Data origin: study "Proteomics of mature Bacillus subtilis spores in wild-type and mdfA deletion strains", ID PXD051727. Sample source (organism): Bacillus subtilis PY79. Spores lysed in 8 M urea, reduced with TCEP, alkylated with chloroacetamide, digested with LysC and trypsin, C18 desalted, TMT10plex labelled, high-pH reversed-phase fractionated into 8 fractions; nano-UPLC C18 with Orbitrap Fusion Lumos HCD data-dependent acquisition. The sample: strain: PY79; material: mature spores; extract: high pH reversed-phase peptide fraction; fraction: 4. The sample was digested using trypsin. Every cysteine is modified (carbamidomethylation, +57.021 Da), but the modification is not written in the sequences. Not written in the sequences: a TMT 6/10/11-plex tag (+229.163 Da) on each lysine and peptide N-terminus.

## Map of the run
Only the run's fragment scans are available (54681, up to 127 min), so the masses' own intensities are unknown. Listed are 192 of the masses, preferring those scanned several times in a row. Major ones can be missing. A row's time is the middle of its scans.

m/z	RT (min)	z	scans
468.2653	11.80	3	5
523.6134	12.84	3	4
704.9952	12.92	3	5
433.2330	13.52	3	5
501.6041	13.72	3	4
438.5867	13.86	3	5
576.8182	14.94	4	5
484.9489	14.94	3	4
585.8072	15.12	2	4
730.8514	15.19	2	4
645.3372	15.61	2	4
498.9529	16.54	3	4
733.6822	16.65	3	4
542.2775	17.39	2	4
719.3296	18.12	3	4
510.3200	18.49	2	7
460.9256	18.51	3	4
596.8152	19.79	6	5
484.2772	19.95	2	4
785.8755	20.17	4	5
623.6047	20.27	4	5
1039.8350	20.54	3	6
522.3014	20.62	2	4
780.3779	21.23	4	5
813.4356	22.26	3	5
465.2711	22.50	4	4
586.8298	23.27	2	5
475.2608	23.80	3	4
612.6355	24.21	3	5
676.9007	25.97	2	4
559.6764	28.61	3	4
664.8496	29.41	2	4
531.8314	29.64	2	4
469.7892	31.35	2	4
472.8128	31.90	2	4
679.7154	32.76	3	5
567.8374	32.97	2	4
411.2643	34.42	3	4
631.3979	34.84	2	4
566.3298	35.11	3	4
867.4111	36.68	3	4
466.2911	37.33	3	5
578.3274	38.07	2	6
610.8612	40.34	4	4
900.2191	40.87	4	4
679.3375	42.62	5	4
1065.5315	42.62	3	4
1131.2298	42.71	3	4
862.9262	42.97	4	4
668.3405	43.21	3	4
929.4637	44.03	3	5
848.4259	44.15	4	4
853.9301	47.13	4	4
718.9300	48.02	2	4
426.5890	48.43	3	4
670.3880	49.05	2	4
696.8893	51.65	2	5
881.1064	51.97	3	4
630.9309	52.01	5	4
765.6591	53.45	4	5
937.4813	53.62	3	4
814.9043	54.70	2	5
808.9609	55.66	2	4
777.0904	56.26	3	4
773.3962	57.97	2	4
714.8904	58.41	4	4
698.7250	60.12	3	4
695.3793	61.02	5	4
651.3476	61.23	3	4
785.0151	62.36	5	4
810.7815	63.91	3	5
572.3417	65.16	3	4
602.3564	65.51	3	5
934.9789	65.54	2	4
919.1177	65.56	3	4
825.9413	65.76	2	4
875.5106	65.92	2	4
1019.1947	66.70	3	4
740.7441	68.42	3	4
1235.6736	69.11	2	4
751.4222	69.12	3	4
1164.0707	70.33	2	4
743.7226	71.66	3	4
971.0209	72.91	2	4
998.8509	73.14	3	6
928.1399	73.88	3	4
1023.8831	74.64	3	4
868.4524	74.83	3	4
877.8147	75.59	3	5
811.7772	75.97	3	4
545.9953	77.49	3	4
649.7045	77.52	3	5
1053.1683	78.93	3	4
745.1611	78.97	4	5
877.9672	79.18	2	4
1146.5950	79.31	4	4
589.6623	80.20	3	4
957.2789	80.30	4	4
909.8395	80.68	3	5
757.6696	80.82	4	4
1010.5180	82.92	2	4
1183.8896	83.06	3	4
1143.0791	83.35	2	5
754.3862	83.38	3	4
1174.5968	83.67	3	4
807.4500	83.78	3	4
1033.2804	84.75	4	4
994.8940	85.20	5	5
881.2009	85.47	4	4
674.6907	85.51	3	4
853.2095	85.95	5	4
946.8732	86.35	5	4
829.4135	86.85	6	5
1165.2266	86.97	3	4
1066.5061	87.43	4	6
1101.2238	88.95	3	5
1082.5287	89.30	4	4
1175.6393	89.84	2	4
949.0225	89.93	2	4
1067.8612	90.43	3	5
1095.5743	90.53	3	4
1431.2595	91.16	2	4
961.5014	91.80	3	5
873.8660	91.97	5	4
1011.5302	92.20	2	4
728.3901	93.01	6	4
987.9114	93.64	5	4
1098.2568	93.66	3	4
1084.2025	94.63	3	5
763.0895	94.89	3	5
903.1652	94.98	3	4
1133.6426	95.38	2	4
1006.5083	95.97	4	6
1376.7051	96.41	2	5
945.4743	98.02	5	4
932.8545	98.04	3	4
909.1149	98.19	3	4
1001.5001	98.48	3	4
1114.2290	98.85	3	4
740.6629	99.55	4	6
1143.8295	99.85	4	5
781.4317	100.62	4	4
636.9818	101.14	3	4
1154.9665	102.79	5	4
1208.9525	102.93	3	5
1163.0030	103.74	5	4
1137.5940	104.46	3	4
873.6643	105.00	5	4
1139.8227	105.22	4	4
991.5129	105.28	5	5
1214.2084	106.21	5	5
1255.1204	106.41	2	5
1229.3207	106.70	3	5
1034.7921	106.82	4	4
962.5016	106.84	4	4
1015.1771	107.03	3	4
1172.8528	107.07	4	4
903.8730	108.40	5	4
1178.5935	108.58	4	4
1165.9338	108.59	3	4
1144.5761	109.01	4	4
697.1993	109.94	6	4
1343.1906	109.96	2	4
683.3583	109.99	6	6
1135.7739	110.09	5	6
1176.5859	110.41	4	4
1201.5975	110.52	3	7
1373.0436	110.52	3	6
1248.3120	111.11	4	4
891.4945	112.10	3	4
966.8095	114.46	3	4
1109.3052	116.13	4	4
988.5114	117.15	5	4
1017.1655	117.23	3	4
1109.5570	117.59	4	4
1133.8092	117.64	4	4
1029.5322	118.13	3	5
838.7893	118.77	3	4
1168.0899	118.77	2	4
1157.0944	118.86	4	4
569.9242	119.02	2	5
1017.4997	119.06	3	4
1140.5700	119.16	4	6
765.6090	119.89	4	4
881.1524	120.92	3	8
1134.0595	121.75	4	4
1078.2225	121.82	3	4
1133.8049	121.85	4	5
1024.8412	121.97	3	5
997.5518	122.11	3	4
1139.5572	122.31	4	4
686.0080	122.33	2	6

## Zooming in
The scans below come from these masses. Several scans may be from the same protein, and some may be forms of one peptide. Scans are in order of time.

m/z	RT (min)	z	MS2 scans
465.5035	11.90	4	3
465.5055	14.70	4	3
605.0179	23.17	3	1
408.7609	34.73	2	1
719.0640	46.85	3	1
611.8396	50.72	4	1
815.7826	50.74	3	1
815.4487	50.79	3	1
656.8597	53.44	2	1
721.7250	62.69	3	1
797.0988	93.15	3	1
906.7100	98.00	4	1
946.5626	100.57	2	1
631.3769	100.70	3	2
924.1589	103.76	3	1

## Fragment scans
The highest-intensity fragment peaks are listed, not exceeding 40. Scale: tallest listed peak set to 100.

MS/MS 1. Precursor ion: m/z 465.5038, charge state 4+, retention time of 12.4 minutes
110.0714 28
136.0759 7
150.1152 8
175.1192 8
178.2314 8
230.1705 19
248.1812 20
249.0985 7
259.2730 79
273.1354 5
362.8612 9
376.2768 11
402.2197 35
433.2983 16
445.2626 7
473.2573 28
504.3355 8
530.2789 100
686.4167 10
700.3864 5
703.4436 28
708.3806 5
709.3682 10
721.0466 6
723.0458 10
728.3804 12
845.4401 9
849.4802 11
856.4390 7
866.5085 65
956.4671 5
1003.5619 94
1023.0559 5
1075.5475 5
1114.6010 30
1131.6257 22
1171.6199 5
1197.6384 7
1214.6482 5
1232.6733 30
Fragment annotation: 175.12 -> y1 +R; 703.44 -> y5; 866.51 -> y6 +Y; 1003.56 -> y7 +H; 1131.63 -> y8 +Q; 1232.67 -> y9 +T; 402.22 -> b2 +GD; 473.26 -> b3 +A; 530.28 -> b4 +G; 728.38 -> b6 +PT; 856.44 -> b7 +Q; 686.42 -> y5-NH3; 849.48 -> y6-NH3; 1114.60 -> y8-NH3; 445.26 -> a3; 700.39 -> a6; 110.07 -> imm(H); 136.08 -> imm(Y); 230.17 -> cleaved tag
Proposed sequence: GDAGPTQHYGGGKR - very high

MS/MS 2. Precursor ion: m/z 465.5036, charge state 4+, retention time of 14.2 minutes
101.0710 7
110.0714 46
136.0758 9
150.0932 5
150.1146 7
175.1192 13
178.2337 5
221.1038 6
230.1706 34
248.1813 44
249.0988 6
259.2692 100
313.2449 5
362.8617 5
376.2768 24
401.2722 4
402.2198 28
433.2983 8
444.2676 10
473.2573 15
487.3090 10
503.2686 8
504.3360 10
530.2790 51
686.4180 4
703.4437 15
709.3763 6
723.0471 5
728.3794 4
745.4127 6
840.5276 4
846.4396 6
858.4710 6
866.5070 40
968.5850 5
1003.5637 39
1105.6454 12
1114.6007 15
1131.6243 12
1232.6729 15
Same precursor as scan 1, but 2 min later. Recurring here: that scan's b4, b6, y1, y5, y6, y7, y8 and y9.
Fragment annotation: 175.12 -> y1 +R; 703.44 -> y5; 866.51 -> y6 +Y; 1003.56 -> y7 +H; 1131.62 -> y8 +Q; 1232.67 -> y9 +T; 402.22 -> b2 +GD; 473.26 -> b3 +A; 530.28 -> b4 +G; 728.38 -> b6 +PT; 686.42 -> y5-NH3; 1114.60 -> y8-NH3; 101.07 -> imm(Q); 110.07 -> imm(H); 136.08 -> imm(Y); 230.17 -> cleaved tag
Proposed sequence: GDAGPTQHYGGGKR - very high

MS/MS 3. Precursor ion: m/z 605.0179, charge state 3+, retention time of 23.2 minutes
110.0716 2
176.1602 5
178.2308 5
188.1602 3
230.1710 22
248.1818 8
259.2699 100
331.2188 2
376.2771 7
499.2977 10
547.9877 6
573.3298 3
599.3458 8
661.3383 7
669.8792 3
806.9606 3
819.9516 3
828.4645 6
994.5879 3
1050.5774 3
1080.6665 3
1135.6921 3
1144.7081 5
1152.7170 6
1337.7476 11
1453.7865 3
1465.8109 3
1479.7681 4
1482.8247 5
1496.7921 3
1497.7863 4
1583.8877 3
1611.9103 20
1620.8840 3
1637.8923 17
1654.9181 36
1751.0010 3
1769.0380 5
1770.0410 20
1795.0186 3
Fragment annotation: 376.28 -> y1 +K; 1152.72 -> y5; 1482.82 -> y8 +SQN(deam); 331.22 -> b1 +T; 661.34 -> b4 +SQN(deam); 1135.69 -> y5-NH3; 1465.81 -> y8-NH3; 599.35 -> precursor-NH3³⁺; 230.17 -> cleaved tag
Proposed sequence: TSQN(deam)QQYKK - very low

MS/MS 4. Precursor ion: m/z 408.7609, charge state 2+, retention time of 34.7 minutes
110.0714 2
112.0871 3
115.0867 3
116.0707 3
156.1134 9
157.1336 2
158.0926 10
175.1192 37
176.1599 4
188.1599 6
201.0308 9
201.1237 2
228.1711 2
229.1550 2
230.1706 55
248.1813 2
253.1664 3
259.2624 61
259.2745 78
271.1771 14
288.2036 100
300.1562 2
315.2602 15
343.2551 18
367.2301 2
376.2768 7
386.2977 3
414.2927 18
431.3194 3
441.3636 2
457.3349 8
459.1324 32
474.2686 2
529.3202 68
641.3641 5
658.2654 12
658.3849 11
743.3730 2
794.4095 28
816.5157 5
Fragment annotation: -
Proposed sequence: unidentified

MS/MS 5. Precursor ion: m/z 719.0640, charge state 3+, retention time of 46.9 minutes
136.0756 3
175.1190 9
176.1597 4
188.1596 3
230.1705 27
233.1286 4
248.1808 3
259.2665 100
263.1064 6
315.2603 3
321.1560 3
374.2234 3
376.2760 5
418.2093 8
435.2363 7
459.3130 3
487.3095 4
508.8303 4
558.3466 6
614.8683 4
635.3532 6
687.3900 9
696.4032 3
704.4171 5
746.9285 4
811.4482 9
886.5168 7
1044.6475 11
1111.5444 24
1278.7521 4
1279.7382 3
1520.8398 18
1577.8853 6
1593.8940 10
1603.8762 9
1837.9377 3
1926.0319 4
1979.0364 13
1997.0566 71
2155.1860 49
Fragment annotation: 175.12 -> y1 +R; 435.24 -> y3 +PY; 635.35 -> y5 +TV; 1111.54 -> y9; 374.22 -> b2 +GS; 487.31 -> b3 +L; 558.35 -> b4 +A; 687.39 -> b5 +E; 1044.65 -> b6 +K; 614.87 -> b8²⁺ +PS; 696.40 -> b9²⁺ +Y; 1520.84 -> b10 +E; 811.45 -> b11²⁺ +T; 321.16 -> y2-NH3; 418.21 -> y3-NH3; 1603.88 -> b11-H2O; 459.31 -> a3; 2155.19 -> precursor; 136.08 -> imm(Y); 230.17 -> cleaved tag
Proposed sequence: GSLAEKPSYETVPYR - very high

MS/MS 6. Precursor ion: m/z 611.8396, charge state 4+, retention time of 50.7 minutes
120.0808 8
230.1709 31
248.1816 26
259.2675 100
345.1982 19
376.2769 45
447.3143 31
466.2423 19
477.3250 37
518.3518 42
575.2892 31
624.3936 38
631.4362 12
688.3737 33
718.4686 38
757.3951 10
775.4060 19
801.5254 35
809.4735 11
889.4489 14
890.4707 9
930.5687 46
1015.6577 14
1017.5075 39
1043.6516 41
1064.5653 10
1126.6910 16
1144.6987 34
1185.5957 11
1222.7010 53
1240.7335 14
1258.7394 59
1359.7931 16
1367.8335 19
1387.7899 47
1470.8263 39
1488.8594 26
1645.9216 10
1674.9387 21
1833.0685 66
Fragment annotation: 376.28 -> y1 +K; 477.33 -> y2 +T; 624.39 -> y3 +F; 809.47 -> y5 +GQ; 801.53 -> b3 +KVD; 930.57 -> b4 +E; 1043.65 -> b5 +I; 1144.70 -> b6 +T; 1258.74 -> b7 +N; 1387.79 -> b8 +E; 1126.69 -> b6-H2O; 1240.73 -> b7-H2O; 1470.83 -> b9-H2O; 1015.66 -> a5; 1359.79 -> a8; 120.08 -> imm(F); 230.17 -> cleaved tag
Proposed sequence: KVDEITNETM(ox)GQFTK - very high

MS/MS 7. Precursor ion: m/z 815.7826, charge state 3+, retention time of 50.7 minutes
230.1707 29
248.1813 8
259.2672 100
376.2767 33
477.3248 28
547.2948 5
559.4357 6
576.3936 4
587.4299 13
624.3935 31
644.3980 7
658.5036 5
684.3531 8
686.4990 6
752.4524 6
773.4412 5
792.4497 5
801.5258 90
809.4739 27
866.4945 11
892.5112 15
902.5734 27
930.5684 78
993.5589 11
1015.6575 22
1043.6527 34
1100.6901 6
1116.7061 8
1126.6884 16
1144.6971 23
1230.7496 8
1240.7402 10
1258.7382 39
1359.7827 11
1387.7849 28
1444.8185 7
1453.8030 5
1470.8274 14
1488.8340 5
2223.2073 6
Fragment annotation: 376.28 -> y1 +K; 477.32 -> y2 +T; 624.39 -> y3 +F; 752.45 -> y4 +Q; 809.47 -> y5 +G; 587.43 -> b1 +K; 686.50 -> b2 +V; 801.53 -> b3 +D; 930.57 -> b4 +E; 1043.65 -> b5 +I; 1144.70 -> b6 +T; 1258.74 -> b7 +N; 1387.78 -> b8 +E; 1488.83 -> b9 +T; 792.45 -> y5-NH3; 892.51 -> y6-CH4SO; 993.56 -> y7-CH4SO; 1126.69 -> b6-H2O; 1240.74 -> b7-H2O; 1470.83 -> b9-H2O; 559.44 -> a1; 658.50 -> a2; 902.57 -> a4; 1015.66 -> a5; 1116.71 -> a6; 1230.75 -> a7; 230.17 -> cleaved tag
Proposed sequence: KVDEITNETM(ox)GQFTK with an M+1 precursor - very high

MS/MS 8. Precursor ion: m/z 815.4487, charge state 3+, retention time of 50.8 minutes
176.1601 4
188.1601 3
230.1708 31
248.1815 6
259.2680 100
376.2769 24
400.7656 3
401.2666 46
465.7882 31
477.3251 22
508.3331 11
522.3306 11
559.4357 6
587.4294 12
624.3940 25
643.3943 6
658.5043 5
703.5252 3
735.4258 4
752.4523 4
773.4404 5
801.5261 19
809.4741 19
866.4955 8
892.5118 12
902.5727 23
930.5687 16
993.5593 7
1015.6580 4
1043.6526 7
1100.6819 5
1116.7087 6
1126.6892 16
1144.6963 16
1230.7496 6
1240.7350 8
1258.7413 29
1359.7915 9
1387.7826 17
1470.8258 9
Same neutral mass as scan 6, in a different charge state and at about the same time. The peaks in common include that scan's b5, b6, b7, b8, y1, y2, y3 and y5.
Fragment annotation: 376.28 -> y1 +K; 477.33 -> y2 +T; 624.39 -> y3 +F; 752.45 -> y4 +Q; 809.47 -> y5 +G; 587.43 -> b1 +K; 801.53 -> b3 +VD; 401.27 -> b3²⁺; 930.57 -> b4 +E; 465.79 -> b4²⁺; 1043.65 -> b5 +I; 522.33 -> b5²⁺; 1144.70 -> b6 +T; 1258.74 -> b7 +N; 1387.78 -> b8 +E; 735.43 -> y4-NH3; 892.51 -> y6-CH4SO; 993.56 -> y7-CH4SO; 1126.69 -> b6-H2O; 1240.74 -> b7-H2O; 1470.83 -> b9-H2O; 559.44 -> a1; 658.50 -> a2; 902.57 -> a4; 1015.66 -> a5; 1116.71 -> a6; 1230.75 -> a7; 1359.79 -> a8; 230.17 -> cleaved tag
Proposed sequence: KVDEITNETM(ox)GQFTK - very high

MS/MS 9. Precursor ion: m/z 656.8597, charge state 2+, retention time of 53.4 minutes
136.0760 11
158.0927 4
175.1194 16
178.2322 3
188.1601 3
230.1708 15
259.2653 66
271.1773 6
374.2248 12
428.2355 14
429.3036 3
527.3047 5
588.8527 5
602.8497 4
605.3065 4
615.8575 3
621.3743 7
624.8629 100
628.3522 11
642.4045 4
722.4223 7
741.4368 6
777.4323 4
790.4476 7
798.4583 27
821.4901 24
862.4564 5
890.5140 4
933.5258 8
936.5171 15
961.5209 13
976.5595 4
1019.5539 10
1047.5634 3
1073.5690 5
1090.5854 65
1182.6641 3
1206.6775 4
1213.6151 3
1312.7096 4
Fragment annotation: 175.12 -> y1 +R; 621.37 -> y5; 722.42 -> y6 +T; 821.49 -> y7 +V; 936.52 -> y8 +D; 862.46 -> b6; 158.09 -> y1-NH3; 271.18 -> y2-NH3; 428.24 -> b2-CH4SO; 527.30 -> b3-CH4SO; 628.35 -> b4-CH4SO; 741.44 -> b5-CH4SO; 798.46 -> b6-CH4SO; 961.52 -> b7-CH4SO; 624.86 -> precursor-CH4SO²⁺; 1312.71 -> precursor; 136.08 -> imm(Y); 230.17 -> cleaved tag
Proposed sequence: M(ox)DVTLGYLR - very high

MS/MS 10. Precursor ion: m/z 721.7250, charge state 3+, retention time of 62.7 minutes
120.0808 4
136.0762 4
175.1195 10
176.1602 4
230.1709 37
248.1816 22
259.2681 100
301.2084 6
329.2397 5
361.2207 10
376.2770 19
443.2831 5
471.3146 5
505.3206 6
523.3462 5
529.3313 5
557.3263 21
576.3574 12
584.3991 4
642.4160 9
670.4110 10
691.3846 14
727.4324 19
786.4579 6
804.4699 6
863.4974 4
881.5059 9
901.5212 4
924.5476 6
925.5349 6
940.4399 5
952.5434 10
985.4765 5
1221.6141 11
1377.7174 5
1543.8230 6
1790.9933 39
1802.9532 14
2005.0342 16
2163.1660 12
Fragment annotation: 175.12 -> y1 +R; 361.22 -> y3 +VS; 940.44 -> y8; 1221.61 -> y11 +PAL; 1377.72 -> y12 +R; 301.21 -> b1 +A; 471.31 -> b3 +IG; 584.40 -> b4 +L; 786.46 -> b6 +SD; 1802.95 -> b15; 924.55 -> b7-H2O; 925.53 -> b7-NH3; 2163.17 -> precursor; 120.08 -> imm(F); 230.17 -> cleaved tag
Proposed sequence: AIGLSDRPALFTSEDVSR - high

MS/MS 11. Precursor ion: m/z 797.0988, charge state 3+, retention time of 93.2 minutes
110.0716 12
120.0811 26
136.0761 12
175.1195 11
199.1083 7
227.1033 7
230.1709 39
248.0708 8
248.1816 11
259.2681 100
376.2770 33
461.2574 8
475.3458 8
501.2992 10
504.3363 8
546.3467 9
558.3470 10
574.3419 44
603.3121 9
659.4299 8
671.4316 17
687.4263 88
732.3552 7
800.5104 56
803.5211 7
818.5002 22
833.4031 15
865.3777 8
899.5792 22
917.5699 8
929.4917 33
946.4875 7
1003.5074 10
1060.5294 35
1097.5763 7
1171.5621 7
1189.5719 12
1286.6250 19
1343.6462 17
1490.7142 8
Fragment annotation: 175.12 -> y1 +R; 603.31 -> y5; 732.36 -> y6 +E; 833.40 -> y7 +T; 946.49 -> y8 +L; 1003.51 -> y9 +G; 1060.53 -> y10 +G; 1189.57 -> y11 +E; 1286.63 -> y12 +P; 1343.65 -> y13 +G; 1490.71 -> y14 +F; 461.26 -> b3 +GSS; 574.34 -> b4 +L; 687.43 -> b5 +L; 800.51 -> b6 +I; 899.58 -> b7 +V; 1171.56 -> y11-H2O; 546.35 -> a4; 659.43 -> a5; 199.11 -> internal PE-CO; 227.10 -> internal PE; 120.08 -> imm(F); 230.17 -> cleaved tag
Proposed sequence: GSSLLIVFGPEGGLTEAEVER - very high

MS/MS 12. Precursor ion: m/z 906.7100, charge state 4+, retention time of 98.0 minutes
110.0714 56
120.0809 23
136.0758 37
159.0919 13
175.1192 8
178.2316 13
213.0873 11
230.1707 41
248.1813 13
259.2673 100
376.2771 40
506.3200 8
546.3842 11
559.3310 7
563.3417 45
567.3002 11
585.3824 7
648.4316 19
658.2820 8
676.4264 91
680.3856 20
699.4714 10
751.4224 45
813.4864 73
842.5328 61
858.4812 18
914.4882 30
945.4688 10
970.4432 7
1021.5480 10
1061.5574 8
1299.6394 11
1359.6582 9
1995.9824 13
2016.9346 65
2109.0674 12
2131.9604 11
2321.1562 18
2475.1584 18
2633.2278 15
Fragment annotation: 376.28 -> y1 +K; 1995.98 -> y15; 2109.07 -> y16 +I; 2321.16 -> y18 +PD; 567.30 -> b3 +SSY; 680.39 -> b4 +I; 751.42 -> b5 +A; 914.49 -> b6 +Y; 1061.56 -> b7 +F; 120.08 -> imm(F); 136.08 -> imm(Y); 230.17 -> cleaved tag
Proposed sequence: SSYIAYFQLPDIPEASLREN(deam)DYDTLDK with an M+1 precursor - high

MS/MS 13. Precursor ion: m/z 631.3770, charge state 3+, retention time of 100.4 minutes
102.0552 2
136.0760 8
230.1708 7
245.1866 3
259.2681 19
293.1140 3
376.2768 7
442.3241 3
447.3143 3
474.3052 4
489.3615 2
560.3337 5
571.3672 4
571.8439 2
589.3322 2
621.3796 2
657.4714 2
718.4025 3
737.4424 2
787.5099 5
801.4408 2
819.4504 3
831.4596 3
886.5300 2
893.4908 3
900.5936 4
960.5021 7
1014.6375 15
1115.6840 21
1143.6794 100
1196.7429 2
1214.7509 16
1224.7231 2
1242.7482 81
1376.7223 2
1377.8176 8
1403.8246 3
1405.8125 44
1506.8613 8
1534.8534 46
Fragment annotation: 245.19 -> y2 +LL; 787.51 -> b3 +AKE; 900.59 -> b4 +L; 1014.64 -> b5 +N; 1143.68 -> b6 +E; 1242.75 -> b7 +V; 1405.81 -> b8 +Y; 1534.85 -> b9 +E; 1115.68 -> a6; 1214.75 -> a7; 1377.82 -> a8; 1506.86 -> a9; 293.11 -> internal YE; 102.06 -> imm(E); 136.08 -> imm(Y); 230.17 -> cleaved tag
Proposed sequence: AKELNEVYELLL - very high

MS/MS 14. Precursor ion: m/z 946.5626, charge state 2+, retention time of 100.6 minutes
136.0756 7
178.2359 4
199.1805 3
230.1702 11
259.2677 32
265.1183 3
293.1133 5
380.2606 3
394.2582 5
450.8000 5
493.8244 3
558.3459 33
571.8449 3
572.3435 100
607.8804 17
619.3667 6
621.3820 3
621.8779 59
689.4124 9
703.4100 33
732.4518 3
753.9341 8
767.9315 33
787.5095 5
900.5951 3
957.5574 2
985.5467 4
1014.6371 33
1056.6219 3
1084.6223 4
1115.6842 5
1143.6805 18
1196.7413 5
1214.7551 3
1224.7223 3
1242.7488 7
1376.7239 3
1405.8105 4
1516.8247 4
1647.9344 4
The same neutral mass as scan 13, at another charge and at about the same time. Shared peaks include scan 13's b3, b4, b5, b6, b7 and b8.
Fragment annotation: 787.51 -> b3 +AKE; 900.60 -> b4 +L; 1014.64 -> b5 +N; 1143.68 -> b6 +E; 572.34 -> b6²⁺; 1242.75 -> b7 +V; 621.88 -> b7²⁺; 1405.81 -> b8 +Y; 703.41 -> b8²⁺; 767.93 -> b9²⁺ +E; 1647.93 -> b10 +L; 1115.68 -> a6; 1214.76 -> a7; 265.12 -> internal YE-CO; 293.11 -> internal YE; 136.08 -> imm(Y); 230.17 -> cleaved tag
Proposed sequence: AKELNEVYELLL - very high

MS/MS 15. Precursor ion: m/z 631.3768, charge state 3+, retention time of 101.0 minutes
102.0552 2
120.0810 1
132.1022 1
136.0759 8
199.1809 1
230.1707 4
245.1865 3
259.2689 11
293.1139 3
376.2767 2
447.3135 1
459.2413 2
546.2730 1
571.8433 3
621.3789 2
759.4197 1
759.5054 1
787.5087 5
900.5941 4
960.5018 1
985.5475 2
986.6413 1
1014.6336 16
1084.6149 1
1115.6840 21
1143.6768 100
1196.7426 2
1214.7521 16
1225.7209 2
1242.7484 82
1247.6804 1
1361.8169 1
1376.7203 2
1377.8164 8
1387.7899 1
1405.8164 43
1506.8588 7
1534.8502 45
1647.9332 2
The same precursor as scan 13. Shared peaks include scan 13's b3, b4, b5, b6, b7, b8, b9 and y2.
Fragment annotation: 132.10 -> y1 +L; 245.19 -> y2 +L; 787.51 -> b3 +AKE; 900.59 -> b4 +L; 1014.63 -> b5 +N; 1143.68 -> b6 +E; 1242.75 -> b7 +V; 1405.82 -> b8 +Y; 1534.85 -> b9 +E; 1647.93 -> b10 +L; 1225.72 -> b7-NH3; 1387.79 -> b8-H2O; 759.42 -> b9-NH3²⁺; 986.64 -> a5; 1115.68 -> a6; 1214.75 -> a7; 1377.82 -> a8; 1506.86 -> a9; 293.11 -> internal YE; 102.06 -> imm(E); 136.08 -> imm(Y); 230.17 -> cleaved tag
Proposed sequence: AKELNEVYELLL - very high

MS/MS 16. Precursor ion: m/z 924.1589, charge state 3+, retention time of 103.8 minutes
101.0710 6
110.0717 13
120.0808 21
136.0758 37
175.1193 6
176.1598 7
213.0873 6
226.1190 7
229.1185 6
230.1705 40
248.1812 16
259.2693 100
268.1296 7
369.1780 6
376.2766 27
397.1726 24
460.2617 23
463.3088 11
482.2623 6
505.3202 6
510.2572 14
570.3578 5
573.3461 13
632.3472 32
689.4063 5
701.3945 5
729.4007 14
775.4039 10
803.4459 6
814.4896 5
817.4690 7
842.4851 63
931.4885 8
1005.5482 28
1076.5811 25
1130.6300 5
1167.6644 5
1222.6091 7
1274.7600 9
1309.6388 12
Fragment annotation: 701.39 -> y6; 931.49 -> y8 +TE; 1222.61 -> y10 +YQ; 1309.64 -> y11 +S; 460.26 -> b2 +TE; 632.35 -> b4 +TA; 729.40 -> b5 +P; 842.49 -> b6 +L; 1005.55 -> b7 +Y; 1076.58 -> b8 +A; 814.49 -> a6; 101.07 -> imm(Q); 136.08 -> imm(Y); 230.17 -> cleaved tag
Proposed sequence: TETAPLYALSAISYQTELLRGDQ with an M+1 precursor - high

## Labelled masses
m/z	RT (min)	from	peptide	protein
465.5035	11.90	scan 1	GDAGPTQHYGGGKR	yuzL
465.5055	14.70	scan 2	GDAGPTQHYGGGKR	yuzL
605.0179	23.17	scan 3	TSQN(deam)QQYKK (only a guess)	yuzL, if the peptide is right
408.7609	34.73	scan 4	no label	-
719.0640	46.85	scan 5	GSLAEKPSYETVPYR	yfhM
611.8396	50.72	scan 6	KVDEITNETM(ox)GQFTK	yaaK
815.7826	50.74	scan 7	KVDEITNETM(ox)GQFTK with an M+1 precursor	yaaK
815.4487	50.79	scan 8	KVDEITNETM(ox)GQFTK	yaaK
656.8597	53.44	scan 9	M(ox)DVTLGYLR	csgA
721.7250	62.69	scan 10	AIGLSDRPALFTSEDVSR	yfhM
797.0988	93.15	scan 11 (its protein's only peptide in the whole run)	GSSLLIVFGPEGGLTEAEVER	rsmE (rests on one peptide)
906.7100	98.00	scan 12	SSYIAYFQLPDIPEASLREN(deam)DYDTLDK with an M+1 precursor	yfhM
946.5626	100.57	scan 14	AKELNEVYELLL	csgA
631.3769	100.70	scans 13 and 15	AKELNEVYELLL	csgA
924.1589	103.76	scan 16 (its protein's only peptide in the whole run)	TETAPLYALSAISYQTELLRGDQ with an M+1 precursor	rsmE (rests on one peptide)

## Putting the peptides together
- Scans 5, 10 and 12: 3 peptides of AB hydrolase superfamily protein YfhM (yfhM, O31581). These scans cover residues 148-192 and 216-230 of its 286 residues.
- Scans 9, 13, 14 and 15: 2 peptides of Sigma-G-dependent sporulation-specific SASP protein (csgA, P54379). These scans cover residues 1-9 and 71-82 of its 82 residues.
- Scans 11 and 16: 2 peptides of Ribosomal RNA small subunit methyltransferase E (rsmE, P54461). These scans cover residues 196-216 and 234-256 of its 256 residues.